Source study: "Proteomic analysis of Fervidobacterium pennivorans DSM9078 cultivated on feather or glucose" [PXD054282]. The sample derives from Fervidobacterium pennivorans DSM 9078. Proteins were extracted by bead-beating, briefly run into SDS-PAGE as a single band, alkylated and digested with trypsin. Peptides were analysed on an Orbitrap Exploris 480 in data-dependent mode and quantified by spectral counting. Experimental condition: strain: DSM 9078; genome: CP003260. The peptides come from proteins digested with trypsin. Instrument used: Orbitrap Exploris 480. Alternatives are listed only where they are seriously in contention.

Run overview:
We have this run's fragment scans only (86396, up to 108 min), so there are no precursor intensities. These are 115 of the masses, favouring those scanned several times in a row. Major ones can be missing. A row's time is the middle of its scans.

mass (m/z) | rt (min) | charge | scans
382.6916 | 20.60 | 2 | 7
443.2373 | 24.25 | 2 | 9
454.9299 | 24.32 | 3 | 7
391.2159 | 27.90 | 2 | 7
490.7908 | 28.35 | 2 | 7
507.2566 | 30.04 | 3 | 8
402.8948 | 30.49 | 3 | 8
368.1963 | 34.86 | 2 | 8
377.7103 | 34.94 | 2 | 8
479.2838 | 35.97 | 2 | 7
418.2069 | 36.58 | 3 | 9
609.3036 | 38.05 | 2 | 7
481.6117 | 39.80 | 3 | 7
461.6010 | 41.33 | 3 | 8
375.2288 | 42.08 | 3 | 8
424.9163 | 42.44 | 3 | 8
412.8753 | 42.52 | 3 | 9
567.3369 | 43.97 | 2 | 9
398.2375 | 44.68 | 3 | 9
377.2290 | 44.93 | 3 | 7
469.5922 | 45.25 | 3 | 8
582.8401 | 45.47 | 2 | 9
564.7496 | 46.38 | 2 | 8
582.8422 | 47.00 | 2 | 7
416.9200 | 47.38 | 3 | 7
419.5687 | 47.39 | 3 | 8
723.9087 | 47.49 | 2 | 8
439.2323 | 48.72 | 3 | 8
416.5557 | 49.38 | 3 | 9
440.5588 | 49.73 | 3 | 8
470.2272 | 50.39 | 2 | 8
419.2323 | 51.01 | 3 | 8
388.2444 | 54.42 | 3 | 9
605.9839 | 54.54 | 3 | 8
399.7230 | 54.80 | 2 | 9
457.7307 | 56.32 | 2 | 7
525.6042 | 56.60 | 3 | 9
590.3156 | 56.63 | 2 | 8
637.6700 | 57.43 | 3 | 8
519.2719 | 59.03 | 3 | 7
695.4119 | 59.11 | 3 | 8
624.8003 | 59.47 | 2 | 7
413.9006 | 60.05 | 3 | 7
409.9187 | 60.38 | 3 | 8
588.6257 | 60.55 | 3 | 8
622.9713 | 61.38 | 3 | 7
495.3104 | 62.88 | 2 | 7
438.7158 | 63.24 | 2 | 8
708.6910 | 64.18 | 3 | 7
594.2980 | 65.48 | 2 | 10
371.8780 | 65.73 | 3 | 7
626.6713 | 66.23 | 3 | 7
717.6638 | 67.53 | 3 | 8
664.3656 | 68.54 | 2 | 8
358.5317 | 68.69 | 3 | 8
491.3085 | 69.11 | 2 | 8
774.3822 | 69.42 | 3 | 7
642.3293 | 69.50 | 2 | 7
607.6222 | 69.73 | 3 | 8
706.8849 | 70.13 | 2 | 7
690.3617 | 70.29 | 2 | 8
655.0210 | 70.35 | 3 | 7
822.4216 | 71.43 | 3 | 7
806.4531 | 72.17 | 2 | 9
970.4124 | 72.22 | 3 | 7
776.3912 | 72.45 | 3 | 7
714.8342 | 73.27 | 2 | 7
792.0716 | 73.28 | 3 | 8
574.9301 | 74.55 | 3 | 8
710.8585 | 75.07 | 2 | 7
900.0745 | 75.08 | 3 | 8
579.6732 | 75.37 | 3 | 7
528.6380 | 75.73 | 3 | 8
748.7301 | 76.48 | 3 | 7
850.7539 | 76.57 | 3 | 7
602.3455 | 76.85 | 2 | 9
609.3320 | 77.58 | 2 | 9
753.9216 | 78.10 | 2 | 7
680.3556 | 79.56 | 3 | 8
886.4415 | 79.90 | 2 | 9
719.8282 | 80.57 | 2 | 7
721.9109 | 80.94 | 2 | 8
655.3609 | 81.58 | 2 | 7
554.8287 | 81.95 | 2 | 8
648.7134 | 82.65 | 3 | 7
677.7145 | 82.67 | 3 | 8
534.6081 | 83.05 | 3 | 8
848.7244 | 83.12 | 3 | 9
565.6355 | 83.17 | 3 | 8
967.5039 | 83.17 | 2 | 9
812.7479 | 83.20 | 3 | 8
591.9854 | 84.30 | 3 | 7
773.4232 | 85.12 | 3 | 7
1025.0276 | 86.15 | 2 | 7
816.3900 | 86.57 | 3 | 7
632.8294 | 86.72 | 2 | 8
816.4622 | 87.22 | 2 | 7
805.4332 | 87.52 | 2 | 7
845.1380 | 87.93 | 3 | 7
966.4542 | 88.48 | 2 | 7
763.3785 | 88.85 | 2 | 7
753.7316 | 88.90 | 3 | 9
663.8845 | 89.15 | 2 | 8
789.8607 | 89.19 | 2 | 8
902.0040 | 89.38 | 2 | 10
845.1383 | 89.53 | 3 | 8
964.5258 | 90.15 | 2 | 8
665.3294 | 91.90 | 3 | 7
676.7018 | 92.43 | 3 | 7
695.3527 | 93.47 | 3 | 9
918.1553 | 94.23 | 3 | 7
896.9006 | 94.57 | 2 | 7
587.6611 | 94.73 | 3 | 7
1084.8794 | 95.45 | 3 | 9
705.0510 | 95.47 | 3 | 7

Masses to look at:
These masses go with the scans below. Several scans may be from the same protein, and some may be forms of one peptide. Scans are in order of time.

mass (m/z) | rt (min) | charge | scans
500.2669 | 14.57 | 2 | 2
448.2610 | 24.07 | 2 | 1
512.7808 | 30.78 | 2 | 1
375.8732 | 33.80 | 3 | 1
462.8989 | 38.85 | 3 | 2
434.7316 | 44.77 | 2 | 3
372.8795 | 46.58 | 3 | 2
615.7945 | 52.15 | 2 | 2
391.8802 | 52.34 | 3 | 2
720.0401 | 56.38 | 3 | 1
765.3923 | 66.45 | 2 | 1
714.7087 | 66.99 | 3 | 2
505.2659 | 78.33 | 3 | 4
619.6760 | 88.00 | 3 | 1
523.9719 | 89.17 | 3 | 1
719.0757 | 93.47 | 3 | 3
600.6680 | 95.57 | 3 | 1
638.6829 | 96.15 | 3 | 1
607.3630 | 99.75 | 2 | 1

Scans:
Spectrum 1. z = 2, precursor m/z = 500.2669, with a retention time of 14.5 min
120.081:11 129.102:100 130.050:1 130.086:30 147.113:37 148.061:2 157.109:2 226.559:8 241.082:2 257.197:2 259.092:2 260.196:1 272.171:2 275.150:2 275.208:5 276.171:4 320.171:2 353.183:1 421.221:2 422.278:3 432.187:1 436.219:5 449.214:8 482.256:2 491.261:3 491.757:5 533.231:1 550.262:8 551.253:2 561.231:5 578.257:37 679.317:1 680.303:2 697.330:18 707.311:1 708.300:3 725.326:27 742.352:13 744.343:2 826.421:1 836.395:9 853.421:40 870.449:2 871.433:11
Fragment annotation: {"y1": 147.113, "y2": 275.208, "y3": 422.278, "b2": 320.171, "b3": 449.214, "b4": 578.257, "b5": 725.326, "b6": 853.421, "y1-H2O": 129.102, "y1-NH3": 130.086, "y2-H2O": 257.197, "b3-NH3": 432.187, "b4-NH3": 561.231, "b5-H2O": 707.311, "b5-NH3": 708.300, "b6-NH3": 836.395, "a3": 421.221, "a4": 550.262, "a5": 697.330, "parent-H2O++": 491.261, "parent-NH3++": 491.757, "int EE-H2O": 241.082, "int EE": 259.092, "int FK": 276.171, "immonium F": 120.081}
Ranking: {"RYEEFKK": "99%"}

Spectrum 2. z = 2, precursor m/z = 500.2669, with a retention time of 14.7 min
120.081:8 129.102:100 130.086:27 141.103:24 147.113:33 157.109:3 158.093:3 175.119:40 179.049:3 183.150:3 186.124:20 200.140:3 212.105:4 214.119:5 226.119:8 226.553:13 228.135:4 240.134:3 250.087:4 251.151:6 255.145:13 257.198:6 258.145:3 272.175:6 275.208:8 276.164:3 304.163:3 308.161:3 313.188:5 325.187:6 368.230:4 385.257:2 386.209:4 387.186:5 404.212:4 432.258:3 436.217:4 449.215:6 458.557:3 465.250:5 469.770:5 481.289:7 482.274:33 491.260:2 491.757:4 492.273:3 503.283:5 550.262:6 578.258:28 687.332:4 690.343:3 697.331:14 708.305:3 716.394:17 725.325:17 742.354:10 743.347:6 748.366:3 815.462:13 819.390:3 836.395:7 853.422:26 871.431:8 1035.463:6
The same precursor as scan 1 and at about the same time. The peaks in common include scan 1's b3, b4, b5, b6, y1 and y2.
Fragment annotation: {"y1": 147.113, "y2": 275.208, "y4++": 276.164, "b3": 449.215, "b4": 578.258, "b5": 725.325, "b6": 853.422, "y1-H2O": 129.102, "y1-NH3": 130.086, "y2-H2O": 257.198, "b5-NH3": 708.305, "b6-NH3": 836.395, "a4": 550.262, "a5": 697.331, "parent-H2O++": 491.260, "parent-NH3++": 491.757, "immonium F": 120.081}
Ranking: {"RYEEFKK": "95%"}

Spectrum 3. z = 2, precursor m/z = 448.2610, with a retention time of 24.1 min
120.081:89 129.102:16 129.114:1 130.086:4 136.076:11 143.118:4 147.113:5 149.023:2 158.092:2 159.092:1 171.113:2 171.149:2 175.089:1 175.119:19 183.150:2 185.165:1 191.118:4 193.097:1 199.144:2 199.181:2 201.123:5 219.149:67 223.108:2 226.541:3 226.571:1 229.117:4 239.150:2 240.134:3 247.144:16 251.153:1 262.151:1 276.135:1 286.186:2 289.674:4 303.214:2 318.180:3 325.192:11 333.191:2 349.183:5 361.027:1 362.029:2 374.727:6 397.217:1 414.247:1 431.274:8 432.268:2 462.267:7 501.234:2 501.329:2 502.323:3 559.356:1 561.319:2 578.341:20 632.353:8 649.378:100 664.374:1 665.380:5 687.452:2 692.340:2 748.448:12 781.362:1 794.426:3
Fragment annotation: {"y1": 175.119, "y2": 303.214, "y3": 431.274, "y4": 578.341, "y4++": 289.674, "y5": 649.378, "y5++": 325.192, "y6": 748.448, "y6++": 374.727, "b2": 247.144, "b3": 318.180, "y1-NH3": 158.092, "y2-NH3": 286.186, "y3-NH3": 414.247, "y4-NH3": 561.319, "y5-NH3": 632.353, "a2": 219.149, "int VA-CO": 143.118, "int VA": 171.113, "int FQ": 276.135, "immonium F": 120.081, "immonium R": 129.114}
Ranking: {"FVAFQKR": "99%"}

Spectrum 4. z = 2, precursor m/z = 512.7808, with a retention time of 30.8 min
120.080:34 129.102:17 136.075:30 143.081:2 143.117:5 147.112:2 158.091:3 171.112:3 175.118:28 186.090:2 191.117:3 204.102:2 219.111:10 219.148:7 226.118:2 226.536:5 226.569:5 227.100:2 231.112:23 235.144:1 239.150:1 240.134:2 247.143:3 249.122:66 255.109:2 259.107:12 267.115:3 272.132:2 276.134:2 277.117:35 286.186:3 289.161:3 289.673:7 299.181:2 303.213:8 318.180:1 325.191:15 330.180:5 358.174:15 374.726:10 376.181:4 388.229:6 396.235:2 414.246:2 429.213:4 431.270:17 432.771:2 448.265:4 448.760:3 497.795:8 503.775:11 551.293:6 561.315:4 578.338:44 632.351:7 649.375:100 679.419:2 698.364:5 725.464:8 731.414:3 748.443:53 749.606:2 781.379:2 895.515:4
Compared with scan 3, the neutral mass is about 129.04 Da heavier. Recurring here: scan 3's y2, y3, y4, y4++, y5, y5++, y6 and y6++. Moved by the same mass: that scan's b2 to 376.181 (b3 here).
Fragment annotation: {"y1": 175.118, "y2": 303.213, "y3": 431.270, "y4": 578.338, "y4++": 289.673, "y5": 649.375, "y5++": 325.191, "y6": 748.443, "y6++": 374.726, "y7": 895.515, "b2": 277.117, "b3": 376.181, "y1-NH3": 158.091, "y2-NH3": 286.186, "y3-NH3": 414.246, "y4-NH3": 561.315, "y5-NH3": 632.351, "y6-NH3": 731.414, "b2-H2O": 259.107, "b3-H2O": 358.174, "b4-H2O": 429.213, "a2": 249.122, "parent-H2O++": 503.775, "int VA-CO": 143.117, "int VA": 171.112, "int AF-CO": 191.117, "int AF": 219.111, "int FV-CO": 219.148, "int FV": 247.143, "int FQ": 276.134, "int FVA": 318.180, "immonium F": 120.080}
Ranking: {"EFVAFQKR": "99%"}

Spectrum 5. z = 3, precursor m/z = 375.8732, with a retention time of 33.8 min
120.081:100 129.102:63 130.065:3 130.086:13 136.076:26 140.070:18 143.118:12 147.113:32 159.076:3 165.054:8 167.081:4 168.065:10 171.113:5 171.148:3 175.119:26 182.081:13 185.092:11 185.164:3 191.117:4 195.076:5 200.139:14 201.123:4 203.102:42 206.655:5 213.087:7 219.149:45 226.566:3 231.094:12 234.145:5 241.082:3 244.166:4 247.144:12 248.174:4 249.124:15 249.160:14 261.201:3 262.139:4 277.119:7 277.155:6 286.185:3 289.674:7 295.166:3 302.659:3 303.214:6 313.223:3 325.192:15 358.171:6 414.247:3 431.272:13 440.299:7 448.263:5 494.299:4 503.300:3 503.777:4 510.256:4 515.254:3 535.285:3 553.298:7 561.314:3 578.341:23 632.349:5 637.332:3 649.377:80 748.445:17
Relative to scan 4, this peptide measures about 101.05 Da heavier. The peaks in common include that scan's y1, y2, y3, y4, y4++, y5, y5++ and y6.
Fragment annotation: {"y1": 175.119, "y2": 303.214, "y3": 431.272, "y4": 578.341, "y4++": 289.674, "y5": 649.377, "y5++": 325.192, "y6": 748.445, "y7++": 448.263, "y2-NH3": 286.185, "y3-NH3": 414.247, "y4-NH3": 561.314, "y5-NH3": 632.349, "y8-H2O++": 503.777, "b2-H2O": 213.087, "a2": 203.102, "int VA-CO": 143.118, "int VA": 171.113, "int FV-CO": 219.149, "int FV": 247.144, "int EF-CO": 249.124, "int EF": 277.119, "immonium F": 120.081}
Ranking: {"TEFVAFQKR": "99%"}

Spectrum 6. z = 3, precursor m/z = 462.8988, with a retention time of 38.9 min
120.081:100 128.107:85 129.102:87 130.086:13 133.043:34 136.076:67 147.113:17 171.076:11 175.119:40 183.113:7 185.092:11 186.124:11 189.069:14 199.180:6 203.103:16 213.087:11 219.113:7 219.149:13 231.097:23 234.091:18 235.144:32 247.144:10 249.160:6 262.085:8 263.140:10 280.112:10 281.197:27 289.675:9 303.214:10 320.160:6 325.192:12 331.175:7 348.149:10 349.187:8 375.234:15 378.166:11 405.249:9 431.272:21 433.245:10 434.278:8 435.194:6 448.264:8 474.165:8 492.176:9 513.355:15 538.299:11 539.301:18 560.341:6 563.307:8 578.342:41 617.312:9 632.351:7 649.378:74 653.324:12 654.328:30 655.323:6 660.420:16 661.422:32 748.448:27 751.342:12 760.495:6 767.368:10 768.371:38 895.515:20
Compared with scan 5, this peptide measures about 261.08 Da heavier. Shared peaks include scan 5's y2, y3, y4, y4++, y5, y5++, y6 and y7++.
Fragment annotation: {"y1": 175.119, "y2": 303.214, "y3": 431.272, "y4": 578.342, "y4++": 289.675, "y5": 649.378, "y5++": 325.192, "y6": 748.448, "y7": 895.515, "y7++": 448.264, "y9++": 563.307, "b2": 262.085, "b4": 492.176, "y5-NH3": 632.351, "b4-H2O": 474.165, "a1": 133.043, "a2": 234.091, "int TEF": 378.166, "immonium F": 120.081}
Ranking: {"C[Carbamidomethyl]TTEFVAFQKR": "99%"}

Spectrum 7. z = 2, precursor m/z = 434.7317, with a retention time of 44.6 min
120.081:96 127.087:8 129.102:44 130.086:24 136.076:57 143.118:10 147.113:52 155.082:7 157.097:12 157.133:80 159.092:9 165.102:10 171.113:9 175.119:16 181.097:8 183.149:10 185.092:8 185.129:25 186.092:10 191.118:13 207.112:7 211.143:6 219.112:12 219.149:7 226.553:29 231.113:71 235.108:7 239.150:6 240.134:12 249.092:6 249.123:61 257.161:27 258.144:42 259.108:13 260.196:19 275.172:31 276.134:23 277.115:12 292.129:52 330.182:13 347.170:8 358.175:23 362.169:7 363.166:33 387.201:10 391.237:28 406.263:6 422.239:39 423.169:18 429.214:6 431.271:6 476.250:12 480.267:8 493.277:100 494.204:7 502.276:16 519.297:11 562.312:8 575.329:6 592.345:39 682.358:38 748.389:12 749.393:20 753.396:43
Compared with scan 4, the neutral mass is about 156.10 Da lighter. Recurring here: scan 4's b2. Moved by the same mass: that scan's y2 to 147.113 (y1 here), y3 to 275.172 (y2 here), y4 to 422.239 (y3 here), y5 to 493.277 (y4 here), y6 to 592.345 (y5 here).
Fragment annotation: {"y1": 147.113, "y2": 275.172, "y3": 422.239, "y4": 493.277, "y5": 592.345, "b2": 277.115, "y1-H2O": 129.102, "y1-NH3": 130.086, "y2-H2O": 257.161, "y2-NH3": 258.144, "y4-NH3": 476.250, "b2-H2O": 259.108, "b3-H2O": 358.175, "b4-H2O": 429.214, "a2": 249.123, "int AFQ": 347.170, "immonium F": 120.081}
Ranking: {"EFVAFQK": "99%"}

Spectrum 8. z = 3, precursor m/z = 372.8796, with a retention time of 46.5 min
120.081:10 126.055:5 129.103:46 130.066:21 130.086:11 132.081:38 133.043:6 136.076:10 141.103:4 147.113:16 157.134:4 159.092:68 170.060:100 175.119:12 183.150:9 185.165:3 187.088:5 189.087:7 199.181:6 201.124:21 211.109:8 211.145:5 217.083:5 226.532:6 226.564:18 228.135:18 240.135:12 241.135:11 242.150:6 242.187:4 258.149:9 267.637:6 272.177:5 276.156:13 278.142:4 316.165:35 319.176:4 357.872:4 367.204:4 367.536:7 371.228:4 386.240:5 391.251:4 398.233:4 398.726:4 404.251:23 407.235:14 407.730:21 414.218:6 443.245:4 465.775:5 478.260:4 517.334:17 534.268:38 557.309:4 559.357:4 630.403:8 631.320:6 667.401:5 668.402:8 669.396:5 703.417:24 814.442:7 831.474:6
Fragment annotation: {"y1": 147.113, "y2": 276.156, "y3": 404.251, "y4": 517.334, "y5": 703.417, "y6": 831.474, "y7++": 465.775, "b3": 414.218, "y1-H2O": 129.103, "y1-NH3": 130.086, "y2-H2O": 258.149, "y3-H2O": 386.240, "y6-NH3": 814.442, "y6-H2O++": 407.235, "y6-NH3++": 407.730, "parent-NH3+++": 367.204, "int IKE": 371.228, "int WIKE": 557.309, "immonium W": 159.092}
Ranking: {"WVQWIKEK": "99%"}

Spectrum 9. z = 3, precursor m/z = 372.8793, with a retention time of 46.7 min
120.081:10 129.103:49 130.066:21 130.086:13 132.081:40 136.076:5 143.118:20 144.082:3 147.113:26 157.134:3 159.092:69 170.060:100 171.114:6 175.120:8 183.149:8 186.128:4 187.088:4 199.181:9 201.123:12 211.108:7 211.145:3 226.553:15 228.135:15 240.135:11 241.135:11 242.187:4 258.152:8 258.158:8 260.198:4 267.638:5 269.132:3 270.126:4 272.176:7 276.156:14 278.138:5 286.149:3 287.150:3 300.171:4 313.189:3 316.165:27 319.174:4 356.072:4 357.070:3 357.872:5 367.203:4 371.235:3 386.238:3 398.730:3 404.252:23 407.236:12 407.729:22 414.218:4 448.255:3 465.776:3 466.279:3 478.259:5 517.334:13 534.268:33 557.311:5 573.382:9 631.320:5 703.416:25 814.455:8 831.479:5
Same precursor as scan 8 and at about the same time. Recurring here: that scan's b3, y1, y2, y3, y4, y5, y6 and y7++.
Fragment annotation: {"y1": 147.113, "y2": 276.156, "y3": 404.252, "y4": 517.334, "y5": 703.416, "y6": 831.479, "y7++": 465.776, "b3": 414.218, "y1-H2O": 129.103, "y1-NH3": 130.086, "y3-H2O": 386.238, "y6-NH3": 814.455, "y6-H2O++": 407.236, "y6-NH3++": 407.729, "a2": 258.158, "parent-NH3+++": 367.203, "int WIKE": 557.311, "immonium W": 159.092, "y7++ iso1": 466.279}
Ranking: {"WVQWIKEK": "99%"}

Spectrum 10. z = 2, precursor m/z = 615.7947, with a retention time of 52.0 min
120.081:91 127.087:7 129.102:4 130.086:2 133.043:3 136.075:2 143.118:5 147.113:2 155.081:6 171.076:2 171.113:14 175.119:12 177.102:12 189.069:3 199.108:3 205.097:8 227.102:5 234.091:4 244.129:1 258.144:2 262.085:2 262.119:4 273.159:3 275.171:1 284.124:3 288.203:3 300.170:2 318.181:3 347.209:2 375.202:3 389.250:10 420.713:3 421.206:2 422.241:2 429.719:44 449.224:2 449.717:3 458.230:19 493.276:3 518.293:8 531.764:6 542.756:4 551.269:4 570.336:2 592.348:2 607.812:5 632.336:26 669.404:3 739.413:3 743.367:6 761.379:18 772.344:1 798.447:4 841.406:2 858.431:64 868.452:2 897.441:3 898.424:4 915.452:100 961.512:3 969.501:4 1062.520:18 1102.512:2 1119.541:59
Relative to scan 6, this peptide measures about 156.10 Da lighter. Shared peaks include that scan's b2. Shifted by that mass: scan 6's y2 to 147.113 (y1 here), y3 to 275.171 (y2 here), y4 to 422.241 (y3 here), y5 to 493.276 (y4 here), y6 to 592.348 (y5 here).
Fragment annotation: {"y1": 147.113, "y2": 275.171, "y3": 422.241, "y4": 493.276, "y5": 592.348, "y6": 739.413, "y7": 868.452, "y8": 969.501, "b2": 262.085, "y1-H2O": 129.102, "y1-NH3": 130.086, "y2-NH3": 258.144, "a1": 133.043, "a2": 234.091, "immonium F": 120.081}
Ranking: {"C[Carbamidomethyl]TTEFVAFQK": "98%"}

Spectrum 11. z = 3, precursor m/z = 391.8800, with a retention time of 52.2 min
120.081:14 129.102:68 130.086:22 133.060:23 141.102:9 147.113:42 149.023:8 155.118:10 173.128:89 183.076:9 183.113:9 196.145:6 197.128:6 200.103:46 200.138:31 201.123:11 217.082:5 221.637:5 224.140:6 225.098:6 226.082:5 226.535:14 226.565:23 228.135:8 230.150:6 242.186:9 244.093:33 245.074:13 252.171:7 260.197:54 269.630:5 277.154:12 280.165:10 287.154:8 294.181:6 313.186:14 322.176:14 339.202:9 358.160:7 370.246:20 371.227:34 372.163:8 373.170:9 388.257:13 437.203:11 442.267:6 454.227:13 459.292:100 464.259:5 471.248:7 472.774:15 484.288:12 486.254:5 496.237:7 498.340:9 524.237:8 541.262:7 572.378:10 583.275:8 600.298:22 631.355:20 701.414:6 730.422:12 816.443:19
Fragment annotation: {"y1": 147.113, "y2": 260.197, "y4": 484.288, "y5": 631.355, "y6": 730.422, "b2": 201.123, "y1-H2O": 129.102, "y1-NH3": 130.086, "y2-H2O": 242.186, "b2-H2O": 183.113, "a2": 173.128, "int FSH": 372.163, "immonium F": 120.081}
Ranking: {"SIDQVFSHIK": "99%"}

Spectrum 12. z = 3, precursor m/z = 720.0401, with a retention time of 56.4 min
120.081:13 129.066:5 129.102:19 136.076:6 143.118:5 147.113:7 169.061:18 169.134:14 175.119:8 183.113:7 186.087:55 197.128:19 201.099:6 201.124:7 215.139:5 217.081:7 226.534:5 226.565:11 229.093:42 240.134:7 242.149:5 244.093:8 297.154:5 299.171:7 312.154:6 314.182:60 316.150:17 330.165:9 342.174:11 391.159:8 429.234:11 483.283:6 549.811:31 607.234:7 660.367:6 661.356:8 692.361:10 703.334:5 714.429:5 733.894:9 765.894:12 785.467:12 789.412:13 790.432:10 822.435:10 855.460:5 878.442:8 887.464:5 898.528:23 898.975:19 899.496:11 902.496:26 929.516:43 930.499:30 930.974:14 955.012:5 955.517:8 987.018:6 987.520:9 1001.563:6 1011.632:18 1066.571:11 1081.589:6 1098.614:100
Fragment annotation: {"y1": 175.119, "y9": 929.516, "y10": 1066.571, "y13++": 692.361, "y14++": 765.894, "y15++": 822.435, "y18++": 987.018, "b2": 186.087, "b3": 299.171, "y14-CH4SO++": 733.894, "y15-CH4SO++": 790.432, "y16-NH3++": 878.442, "y18-CH4SO++": 955.012, "b2-NH3": 169.061, "int ISE-H2O": 312.154, "int ISE": 330.165, "immonium F": 120.081, "y18-CH4SO++ iso1": 955.517, "y18++ iso1": 987.520}
Ranking: {"GQISELFGM[Oxidation]IHPGKGTNTVR": "90%"}

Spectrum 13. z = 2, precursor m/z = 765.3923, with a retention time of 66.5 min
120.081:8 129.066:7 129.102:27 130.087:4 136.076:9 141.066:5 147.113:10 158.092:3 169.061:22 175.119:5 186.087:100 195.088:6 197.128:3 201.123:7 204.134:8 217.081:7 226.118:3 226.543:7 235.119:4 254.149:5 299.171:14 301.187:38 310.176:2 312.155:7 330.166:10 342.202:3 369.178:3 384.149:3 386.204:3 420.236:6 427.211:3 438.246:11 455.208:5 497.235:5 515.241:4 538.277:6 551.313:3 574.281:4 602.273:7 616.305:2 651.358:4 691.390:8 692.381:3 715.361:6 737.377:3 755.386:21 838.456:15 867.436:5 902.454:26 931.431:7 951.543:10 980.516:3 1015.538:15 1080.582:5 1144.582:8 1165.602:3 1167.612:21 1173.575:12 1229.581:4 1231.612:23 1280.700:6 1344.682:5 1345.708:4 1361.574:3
Against scan 12, this peptide measures about 628.33 Da lighter. The peaks in common include that scan's b2 and b3. Shifted by that mass: that scan's y9 to 301.187 (y3 here), y10 to 438.246 (y4 here).
Fragment annotation: {"y1": 147.113, "y2": 204.134, "y3": 301.187, "y4": 438.246, "y7": 755.386, "y8": 902.454, "y9": 1015.538, "y10": 1144.582, "y11": 1231.612, "y11++": 616.305, "b2": 186.087, "b3": 299.171, "b4": 386.204, "b5": 515.241, "y1-H2O": 129.102, "y1-NH3": 130.087, "y4-H2O": 420.236, "y7-CH4SO": 691.390, "y8-CH4SO": 838.456, "y9-CH4SO": 951.543, "y10-CH4SO": 1080.582, "y11-CH4SO": 1167.612, "y12-CH4SO": 1280.700, "b2-NH3": 169.061, "b4-NH3": 369.178, "b5-H2O": 497.235, "b11-CH4SO": 1165.602, "a2": 158.092, "int IS": 201.123, "int SE": 217.081, "int HP": 235.119, "int ISE-H2O": 312.155, "int ISE": 330.166, "int GM[Oxidation]IH": 455.208, "immonium F": 120.081}
Ranking: {"GQISELFGM[Oxidation]IHPGK": "99%"}

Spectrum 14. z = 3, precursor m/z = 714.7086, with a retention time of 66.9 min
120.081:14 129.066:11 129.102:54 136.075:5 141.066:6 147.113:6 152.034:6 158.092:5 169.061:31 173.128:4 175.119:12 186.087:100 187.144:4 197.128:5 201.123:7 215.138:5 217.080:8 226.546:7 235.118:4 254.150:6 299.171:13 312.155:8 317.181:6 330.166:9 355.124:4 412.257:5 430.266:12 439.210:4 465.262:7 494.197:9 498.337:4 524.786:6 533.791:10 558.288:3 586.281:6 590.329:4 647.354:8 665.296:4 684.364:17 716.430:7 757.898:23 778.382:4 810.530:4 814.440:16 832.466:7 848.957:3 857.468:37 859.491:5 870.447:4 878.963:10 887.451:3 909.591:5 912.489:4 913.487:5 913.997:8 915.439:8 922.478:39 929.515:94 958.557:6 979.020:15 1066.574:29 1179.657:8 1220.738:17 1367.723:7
Compared with scan 12, the neutral mass is about 15.99 Da lighter. Shared peaks include scan 12's b2, b3, y1, y9 and y10. Moved by the same mass, divided by the ion's charge: scan 12's y13++ to 684.364, y14++ to 757.898, y15++ to 814.440, y18++ to 979.020.
Fragment annotation: {"y1": 175.119, "y5": 590.329, "y8": 832.466, "y9": 929.515, "y9++": 465.262, "y10": 1066.574, "y10++": 533.791, "y11": 1179.657, "y13": 1367.723, "y13++": 684.364, "y14++": 757.898, "y15++": 814.440, "y16++": 878.963, "y17++": 922.478, "y18++": 979.020, "b2": 186.087, "b3": 299.171, "y9-NH3": 912.489, "y10-H2O++": 524.786, "y16-NH3++": 870.447, "b2-NH3": 169.061, "a2": 158.092, "int IS-CO": 173.128, "int IS": 201.123, "int SE": 217.080, "int HP": 235.118, "int ISE-H2O": 312.155, "int ISE": 330.166, "int GMIH": 439.210, "immonium F": 120.081, "y9-NH3 iso1": 913.487}
Ranking: {"GQISELFGMIHPGKGTNTVR": "99%"}
Likely interfering peptide: STKIPGSDHPDVVQALPLLR, 3+, precursor 715.07. Ions: b3 317.181, b4 430.266, y4 498.337, y8 909.591, y11 1220.738

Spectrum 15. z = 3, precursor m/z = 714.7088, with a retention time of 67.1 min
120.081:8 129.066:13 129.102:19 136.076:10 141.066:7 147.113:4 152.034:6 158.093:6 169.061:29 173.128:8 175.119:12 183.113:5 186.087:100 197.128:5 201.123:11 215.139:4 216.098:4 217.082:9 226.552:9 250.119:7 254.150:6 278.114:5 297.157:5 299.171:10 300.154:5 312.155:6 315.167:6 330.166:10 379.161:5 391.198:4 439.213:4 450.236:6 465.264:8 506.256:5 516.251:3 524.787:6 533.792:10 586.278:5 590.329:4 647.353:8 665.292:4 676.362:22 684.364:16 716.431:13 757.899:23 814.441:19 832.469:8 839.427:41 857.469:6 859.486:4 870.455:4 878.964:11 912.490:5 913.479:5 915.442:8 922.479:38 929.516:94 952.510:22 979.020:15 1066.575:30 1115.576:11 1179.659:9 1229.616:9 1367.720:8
Same precursor as scan 14 and at about the same time. Shared peaks include that scan's y11, y13, y13++, y14++, y15++, y16++, y17++ and y18++.
Fragment annotation: {"y1": 175.119, "y5": 590.329, "y6": 647.353, "y8": 832.469, "y9": 929.516, "y9++": 465.264, "y10": 1066.575, "y10++": 533.792, "y11": 1179.659, "y13": 1367.720, "y13++": 684.364, "y14++": 757.899, "y15++": 814.441, "y16++": 878.964, "y17++": 922.479, "y18++": 979.020, "b2": 186.087, "b3": 299.171, "y9-NH3": 912.490, "y10-H2O++": 524.787, "y16-NH3++": 870.455, "y17-H2O++": 913.479, "b2-NH3": 169.061, "a2": 158.093, "int TN": 216.098, "int SE": 217.082, "int ISE-H2O": 312.155, "int ISE": 330.166, "int GMIH": 439.213, "immonium F": 120.081}
Ranking: {"GQISELFGMIHPGKGTNTVR": "99%"}
Likely interfering peptide: VTNYLYGLTTER, 2+, precursor 715.37. Ions: b2 201.123, b3 315.167, y4 506.256, y6 676.362, y7 839.427, y8 952.510, y9 1115.576, y10 1229.616

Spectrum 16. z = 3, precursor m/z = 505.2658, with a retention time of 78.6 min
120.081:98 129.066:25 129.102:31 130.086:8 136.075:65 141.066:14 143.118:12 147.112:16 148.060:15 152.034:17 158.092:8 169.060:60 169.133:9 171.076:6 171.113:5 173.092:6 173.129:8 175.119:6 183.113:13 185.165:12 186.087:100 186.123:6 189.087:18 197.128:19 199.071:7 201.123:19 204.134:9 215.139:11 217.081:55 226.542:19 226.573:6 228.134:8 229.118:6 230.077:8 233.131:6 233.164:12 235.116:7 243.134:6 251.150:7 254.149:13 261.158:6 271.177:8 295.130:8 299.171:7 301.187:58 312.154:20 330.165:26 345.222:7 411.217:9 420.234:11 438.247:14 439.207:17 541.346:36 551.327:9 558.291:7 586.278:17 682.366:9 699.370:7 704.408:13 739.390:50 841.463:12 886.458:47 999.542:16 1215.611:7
Compared with scan 13, this peptide measures about 15.99 Da lighter. Shared peaks include scan 13's b2, b3, y1, y2, y3 and y4. Shifted by that mass: that scan's y7 to 739.390, y8 to 886.458, y9 to 999.542, y11 to 1215.611.
Fragment annotation: {"y1": 147.112, "y2": 204.134, "y3": 301.187, "y4": 438.247, "y5": 551.327, "y6": 682.366, "y7": 739.390, "y8": 886.458, "y9": 999.542, "y11": 1215.611, "b2": 186.087, "b3": 299.171, "y1-H2O": 129.102, "y1-NH3": 130.086, "y2-H2O": 186.123, "y4-H2O": 420.234, "b2-NH3": 169.060, "a2": 158.092, "a3": 271.177, "int IS-CO": 173.129, "int IS-H2O": 183.113, "int SE-CO": 189.087, "int SE-H2O": 199.071, "int IS": 201.123, "int EL-CO": 215.139, "int SE": 217.081, "int LF-CO": 233.164, "int HP": 235.116, "int EL": 243.134, "int IH": 251.150, "int LF": 261.158, "int ISE-H2O": 312.154, "int ISE": 330.165, "immonium F": 120.081}
Ranking: {"GQISELFGMIHPGK": "99%"}

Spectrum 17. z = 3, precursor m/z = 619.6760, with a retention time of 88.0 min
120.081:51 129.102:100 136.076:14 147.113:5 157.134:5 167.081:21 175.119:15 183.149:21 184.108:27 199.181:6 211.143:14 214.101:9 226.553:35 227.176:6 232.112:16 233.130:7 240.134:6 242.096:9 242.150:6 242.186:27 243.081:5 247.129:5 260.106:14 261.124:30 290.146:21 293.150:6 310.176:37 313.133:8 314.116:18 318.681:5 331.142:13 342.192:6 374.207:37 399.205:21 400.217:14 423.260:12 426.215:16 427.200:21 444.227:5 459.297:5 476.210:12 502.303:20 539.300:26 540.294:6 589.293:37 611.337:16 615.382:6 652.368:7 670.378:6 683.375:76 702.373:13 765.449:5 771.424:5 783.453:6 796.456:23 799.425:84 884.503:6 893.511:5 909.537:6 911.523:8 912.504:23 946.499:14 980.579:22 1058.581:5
Fragment annotation: {"y1": 175.119, "y2": 290.146, "y4": 476.210, "y5": 589.293, "y6": 702.373, "y7": 799.425, "y7++": 400.217, "y8": 946.499, "b6": 670.378, "b7": 783.453, "b8": 911.523, "b9": 1058.581, "b2-H2O": 240.134, "b6-H2O": 652.368, "b7-H2O": 765.449, "b8-H2O": 893.511, "immonium F": 120.081}
Ranking: {"EKLGIEIQFPIIADDR": "99%"}
Likely interfering peptide: QMALLPYLKY, 2+, precursor 620.34. Ions: b2 260.106, y2 310.176, b3 331.142, y3 423.260, b4 444.227, y5 683.375, y6 796.456, y8 980.579

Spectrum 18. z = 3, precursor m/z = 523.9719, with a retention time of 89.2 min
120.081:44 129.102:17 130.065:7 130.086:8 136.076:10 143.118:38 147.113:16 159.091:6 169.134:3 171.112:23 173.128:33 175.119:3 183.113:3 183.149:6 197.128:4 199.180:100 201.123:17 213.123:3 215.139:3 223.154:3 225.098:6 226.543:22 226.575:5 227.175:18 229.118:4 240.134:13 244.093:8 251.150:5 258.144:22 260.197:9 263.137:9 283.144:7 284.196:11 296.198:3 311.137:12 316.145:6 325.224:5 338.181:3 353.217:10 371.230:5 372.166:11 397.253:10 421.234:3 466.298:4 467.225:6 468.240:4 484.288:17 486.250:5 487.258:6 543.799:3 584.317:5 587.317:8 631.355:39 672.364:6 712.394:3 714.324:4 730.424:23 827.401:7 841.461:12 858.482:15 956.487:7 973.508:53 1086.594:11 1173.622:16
Relative to scan 11, the neutral mass is about 396.28 Da heavier. The peaks in common include that scan's y1, y2, y4, y5 and y6.
Fragment annotation: {"y1": 147.113, "y2": 260.197, "y3": 397.253, "y4": 484.288, "y5": 631.355, "y6": 730.424, "y7": 858.482, "y8": 973.508, "y8++": 487.258, "y9": 1086.594, "y9++": 543.799, "y10": 1173.622, "y10++": 587.317, "y12++": 672.364, "b2": 227.175, "b3": 284.196, "b13++": 712.394, "y1-H2O": 129.102, "y1-NH3": 130.086, "y7-NH3": 841.461, "y7-NH3++": 421.234, "y8-NH3": 956.487, "b5-H2O": 466.298, "a2": 199.180, "int IG-CO": 143.118, "int IG": 171.112, "int LS-CO": 173.128, "int LS-H2O": 183.113, "int LS": 201.123, "int HI-CO": 223.154, "int SH": 225.098, "int ID": 229.118, "int GLS-H2O": 240.134, "int DQ": 244.093, "int HI": 251.150, "int GLS": 258.144, "int SHI": 338.181, "int IGLS": 371.230, "int FSH": 372.166, "immonium F": 120.081}
Ranking: {"LIGLSIDQVFSHIK": "99%"}

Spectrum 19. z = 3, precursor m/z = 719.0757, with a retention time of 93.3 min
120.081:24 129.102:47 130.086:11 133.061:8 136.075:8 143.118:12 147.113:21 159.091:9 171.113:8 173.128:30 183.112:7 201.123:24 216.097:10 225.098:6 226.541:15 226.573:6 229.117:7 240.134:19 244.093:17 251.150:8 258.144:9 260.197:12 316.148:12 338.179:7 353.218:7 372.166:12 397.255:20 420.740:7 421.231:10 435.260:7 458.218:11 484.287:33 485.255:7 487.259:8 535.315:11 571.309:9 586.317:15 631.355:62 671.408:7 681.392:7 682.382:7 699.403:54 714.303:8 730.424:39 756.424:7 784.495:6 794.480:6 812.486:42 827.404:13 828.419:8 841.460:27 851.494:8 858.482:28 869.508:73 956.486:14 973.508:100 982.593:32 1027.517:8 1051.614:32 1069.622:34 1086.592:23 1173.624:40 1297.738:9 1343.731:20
Against scan 18, the neutral mass is about 585.31 Da heavier. Shared peaks include that scan's y4, y5, y6, y7, y8, y8++, y9 and y10. Shifted by that mass: scan 18's b2 to 812.486 (b7 here), b3 to 869.508 (b8 here).
Fragment annotation: {"y1": 147.113, "y2": 260.197, "y3": 397.255, "y4": 484.287, "y5": 631.355, "y6": 730.424, "y7": 858.482, "y8": 973.508, "y8++": 487.259, "y9": 1086.592, "y10": 1173.624, "y12": 1343.731, "b5": 586.317, "b6": 699.403, "b7": 812.486, "b8": 869.508, "b8++": 435.260, "b9": 982.593, "b10": 1069.622, "b10++": 535.315, "b12": 1297.738, "y1-H2O": 129.102, "y1-NH3": 130.086, "y7-NH3": 841.460, "y7-H2O++": 420.740, "y7-NH3++": 421.231, "y8-NH3": 956.486, "b6-H2O": 681.392, "b6-NH3": 682.382, "b7-H2O": 794.480, "b8-H2O": 851.494, "b10-H2O": 1051.614, "a6": 671.408, "a7": 784.495, "int IG-CO": 143.118, "int IG": 171.113, "int LS-CO": 173.128, "int LS-H2O": 183.112, "int LS": 201.123, "int NT": 216.097, "int SH": 225.098, "int ID": 229.117, "int GLS-H2O": 240.134, "int DQ": 244.093, "int HI": 251.150, "int GLS": 258.144, "int SID": 316.148, "int SHI": 338.179, "int FSH": 372.166, "immonium F": 120.081}
Ranking: {"KLNTELIGLSIDQVFSHIK": "99%"}

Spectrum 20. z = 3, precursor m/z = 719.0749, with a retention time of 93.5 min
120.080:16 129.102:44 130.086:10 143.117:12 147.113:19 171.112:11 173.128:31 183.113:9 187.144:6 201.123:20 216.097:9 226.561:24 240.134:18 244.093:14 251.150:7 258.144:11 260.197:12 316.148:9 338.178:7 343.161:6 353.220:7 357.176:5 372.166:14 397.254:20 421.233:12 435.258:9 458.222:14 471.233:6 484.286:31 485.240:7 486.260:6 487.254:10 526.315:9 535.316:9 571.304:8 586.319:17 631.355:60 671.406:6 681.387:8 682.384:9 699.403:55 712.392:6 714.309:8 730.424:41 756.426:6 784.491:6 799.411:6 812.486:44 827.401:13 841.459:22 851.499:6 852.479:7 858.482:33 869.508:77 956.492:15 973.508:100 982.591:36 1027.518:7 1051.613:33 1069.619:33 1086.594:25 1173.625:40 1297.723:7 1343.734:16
The same precursor as scan 19 and at about the same time. Recurring here: that scan's y5, y6, y7, y8, y8++, y9, y10 and y12.
Fragment annotation: {"y1": 147.113, "y2": 260.197, "y3": 397.254, "y4": 484.286, "y5": 631.355, "y6": 730.424, "y7": 858.482, "y8": 973.508, "y8++": 487.254, "y9": 1086.594, "y10": 1173.625, "y12": 1343.734, "b5": 586.319, "b6": 699.403, "b7": 812.486, "b8": 869.508, "b8++": 435.258, "b9": 982.591, "b10": 1069.619, "b10++": 535.316, "b12": 1297.723, "y1-H2O": 129.102, "y1-NH3": 130.086, "y7-NH3": 841.459, "y7-NH3++": 421.233, "b6-H2O": 681.387, "b8-H2O": 851.499, "b8-NH3": 852.479, "b10-H2O": 1051.613, "b10-H2O++": 526.315, "a6": 671.406, "a7": 784.491, "int IG-CO": 143.117, "int IG": 171.112, "int LS-CO": 173.128, "int LS-H2O": 183.113, "int LS": 201.123, "int NT": 216.097, "int GLS-H2O": 240.134, "int DQ": 244.093, "int HI": 251.150, "int GLS": 258.144, "int SID": 316.148, "int DQV": 343.161, "int IDQ": 357.176, "int FSH": 372.166, "int LNTE": 458.222, "int VFSH": 471.233, "immonium F": 120.080}
Ranking: {"KLNTELIGLSIDQVFSHIK": "99%"}

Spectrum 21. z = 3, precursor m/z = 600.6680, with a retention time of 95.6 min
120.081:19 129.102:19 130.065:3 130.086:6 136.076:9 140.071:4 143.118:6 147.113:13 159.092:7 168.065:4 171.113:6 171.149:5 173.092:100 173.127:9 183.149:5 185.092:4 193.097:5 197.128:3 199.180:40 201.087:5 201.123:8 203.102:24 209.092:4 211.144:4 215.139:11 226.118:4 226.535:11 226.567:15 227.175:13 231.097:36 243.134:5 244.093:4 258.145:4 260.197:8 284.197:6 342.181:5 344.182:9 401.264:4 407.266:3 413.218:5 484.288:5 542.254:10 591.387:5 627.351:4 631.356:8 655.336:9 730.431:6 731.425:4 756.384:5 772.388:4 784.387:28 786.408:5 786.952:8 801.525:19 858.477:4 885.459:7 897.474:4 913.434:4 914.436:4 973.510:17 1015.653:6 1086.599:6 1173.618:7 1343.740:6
Compared with scan 18, this peptide measures about 230.09 Da heavier. Shared peaks include scan 18's y2, y4, y5, y6, y7, y8, y9 and y10.
Fragment annotation: {"y1": 147.113, "y2": 260.197, "y4": 484.288, "y5": 631.356, "y6": 730.431, "y7": 858.477, "y8": 973.510, "y9": 1086.599, "y10": 1173.618, "y12": 1343.740, "b2": 231.097, "b3": 344.182, "y1-H2O": 129.102, "y1-NH3": 130.086, "a2": 203.102, "int GLS": 258.145, "int LIG": 284.197, "immonium F": 120.081}
Ranking: {"TELIGLSIDQVFSHIK": "99%"}
Likely interfering peptide: LIAENDKTIPLLAFLK, 3+, precursor 600.36. Ions: b2 227.175, y3 407.266, y5 591.387, y7 801.525, y9 1015.653

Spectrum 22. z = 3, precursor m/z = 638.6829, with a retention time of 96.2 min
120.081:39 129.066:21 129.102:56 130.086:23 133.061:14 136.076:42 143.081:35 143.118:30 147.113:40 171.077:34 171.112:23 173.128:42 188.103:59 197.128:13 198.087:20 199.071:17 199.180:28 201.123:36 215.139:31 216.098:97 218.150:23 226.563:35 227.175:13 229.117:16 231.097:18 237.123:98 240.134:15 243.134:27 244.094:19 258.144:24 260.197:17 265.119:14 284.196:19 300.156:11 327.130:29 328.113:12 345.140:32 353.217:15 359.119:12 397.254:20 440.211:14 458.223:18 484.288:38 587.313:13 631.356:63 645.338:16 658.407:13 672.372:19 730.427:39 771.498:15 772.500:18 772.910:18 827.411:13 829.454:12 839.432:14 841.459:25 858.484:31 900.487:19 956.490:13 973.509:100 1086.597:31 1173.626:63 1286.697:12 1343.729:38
Compared with scan 21, the neutral mass is about 114.04 Da heavier. Recurring here: that scan's y4, y5, y6, y7, y8, y9, y10 and y12. Moved by the same mass: scan 21's b2 to 345.140 (b3 here), b3 to 458.223 (b4 here).
Fragment annotation: {"y1": 147.113, "y2": 260.197, "y3": 397.254, "y4": 484.288, "y5": 631.356, "y6": 730.427, "y7": 858.484, "y8": 973.509, "y9": 1086.597, "y10": 1173.626, "y10++": 587.313, "y12": 1343.729, "y12++": 672.372, "b2": 216.098, "b3": 345.140, "b4": 458.223, "y1-H2O": 129.102, "y1-NH3": 130.086, "y7-NH3": 841.459, "y8-NH3": 956.490, "b2-H2O": 198.087, "b2-NH3": 199.071, "b3-H2O": 327.130, "b3-NH3": 328.113, "b4-H2O": 440.211, "a2": 188.103, "int IG-CO": 143.118, "int IG": 171.112, "int LS-CO": 173.128, "int LI-CO": 199.180, "int LS": 201.123, "int EL-CO": 215.139, "int LI": 227.175, "int ID": 229.117, "int TE": 231.097, "int GLS-H2O": 240.134, "int EL": 243.134, "int DQ": 244.094, "int GLS": 258.144, "int LIG": 284.196, "immonium F": 120.081}
Ranking: {"NTELIGLSIDQVFSHIK": "99%"}

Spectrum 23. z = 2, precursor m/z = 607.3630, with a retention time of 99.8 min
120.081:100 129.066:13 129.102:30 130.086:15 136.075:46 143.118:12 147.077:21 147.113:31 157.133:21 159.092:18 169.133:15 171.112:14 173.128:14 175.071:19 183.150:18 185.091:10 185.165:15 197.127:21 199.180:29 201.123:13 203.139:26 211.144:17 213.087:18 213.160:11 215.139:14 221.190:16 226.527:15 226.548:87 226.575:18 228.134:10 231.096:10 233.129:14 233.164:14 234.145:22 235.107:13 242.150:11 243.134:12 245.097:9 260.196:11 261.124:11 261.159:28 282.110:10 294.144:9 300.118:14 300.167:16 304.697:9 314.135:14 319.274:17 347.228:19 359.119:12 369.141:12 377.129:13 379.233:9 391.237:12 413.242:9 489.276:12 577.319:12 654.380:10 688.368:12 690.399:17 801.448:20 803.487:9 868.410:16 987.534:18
Fragment annotation: {"y2": 203.139, "b2": 171.112, "b4": 413.242, "b6": 654.380, "b7": 801.448, "a2": 143.118, "immonium F": 120.081}
Ranking: {"LGIEIQFPIIA": "75%", "anything else": "25%"}

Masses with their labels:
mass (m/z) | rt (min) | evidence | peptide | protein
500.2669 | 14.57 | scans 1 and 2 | RYEEFKK | Peroxiredoxin (H9UEB5)
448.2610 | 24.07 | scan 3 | FVAFQKR | Peroxiredoxin (H9UEB5)
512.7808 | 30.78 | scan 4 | EFVAFQKR | Peroxiredoxin (H9UEB5)
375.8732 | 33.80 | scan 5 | TEFVAFQKR | Peroxiredoxin (H9UEB5)
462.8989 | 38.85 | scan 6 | C[Carbamidomethyl]TTEFVAFQKR | Peroxiredoxin (H9UEB5)
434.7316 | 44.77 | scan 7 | EFVAFQK | Peroxiredoxin (H9UEB5)
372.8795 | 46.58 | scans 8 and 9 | WVQWIKEK | Peroxiredoxin (H9UEB5)
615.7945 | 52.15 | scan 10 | C[Carbamidomethyl]TTEFVAFQK | Peroxiredoxin (H9UEB5)
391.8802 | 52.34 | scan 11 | SIDQVFSHIK | Peroxiredoxin (H9UEB5)
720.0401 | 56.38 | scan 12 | GQISELFGM[Oxidation]IHPGKGTNTVR | Peroxiredoxin (H9UEB5)
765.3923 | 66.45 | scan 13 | GQISELFGM[Oxidation]IHPGK | Peroxiredoxin (H9UEB5)
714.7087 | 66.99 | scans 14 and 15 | GQISELFGMIHPGKGTNTVR | Peroxiredoxin (H9UEB5)
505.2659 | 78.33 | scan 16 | GQISELFGMIHPGK | Peroxiredoxin (H9UEB5)
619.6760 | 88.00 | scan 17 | EKLGIEIQFPIIADDR | Peroxiredoxin (H9UEB5)
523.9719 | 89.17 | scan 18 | LIGLSIDQVFSHIK | Peroxiredoxin (H9UEB5)
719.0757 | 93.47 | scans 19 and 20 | KLNTELIGLSIDQVFSHIK | Peroxiredoxin (H9UEB5)
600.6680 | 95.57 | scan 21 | TELIGLSIDQVFSHIK | Peroxiredoxin (H9UEB5)
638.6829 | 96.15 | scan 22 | NTELIGLSIDQVFSHIK | Peroxiredoxin (H9UEB5)
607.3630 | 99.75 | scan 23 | LGIEIQFPIIA (uncertain) | Peroxiredoxin (H9UEB5), if the peptide is right

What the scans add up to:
- Scans 1, 2, 3, 4, 5, 6, 7, 8, 9, 10, 11, 12, 13, 14, 15, 16, 17, 18, 19, 20, 21 and 22: 16 peptides of Peroxiredoxin (Ferpe_1805, H9UEB5). These scans cover residues 46-122 of its 212 residues. Scan 23 may belong here too.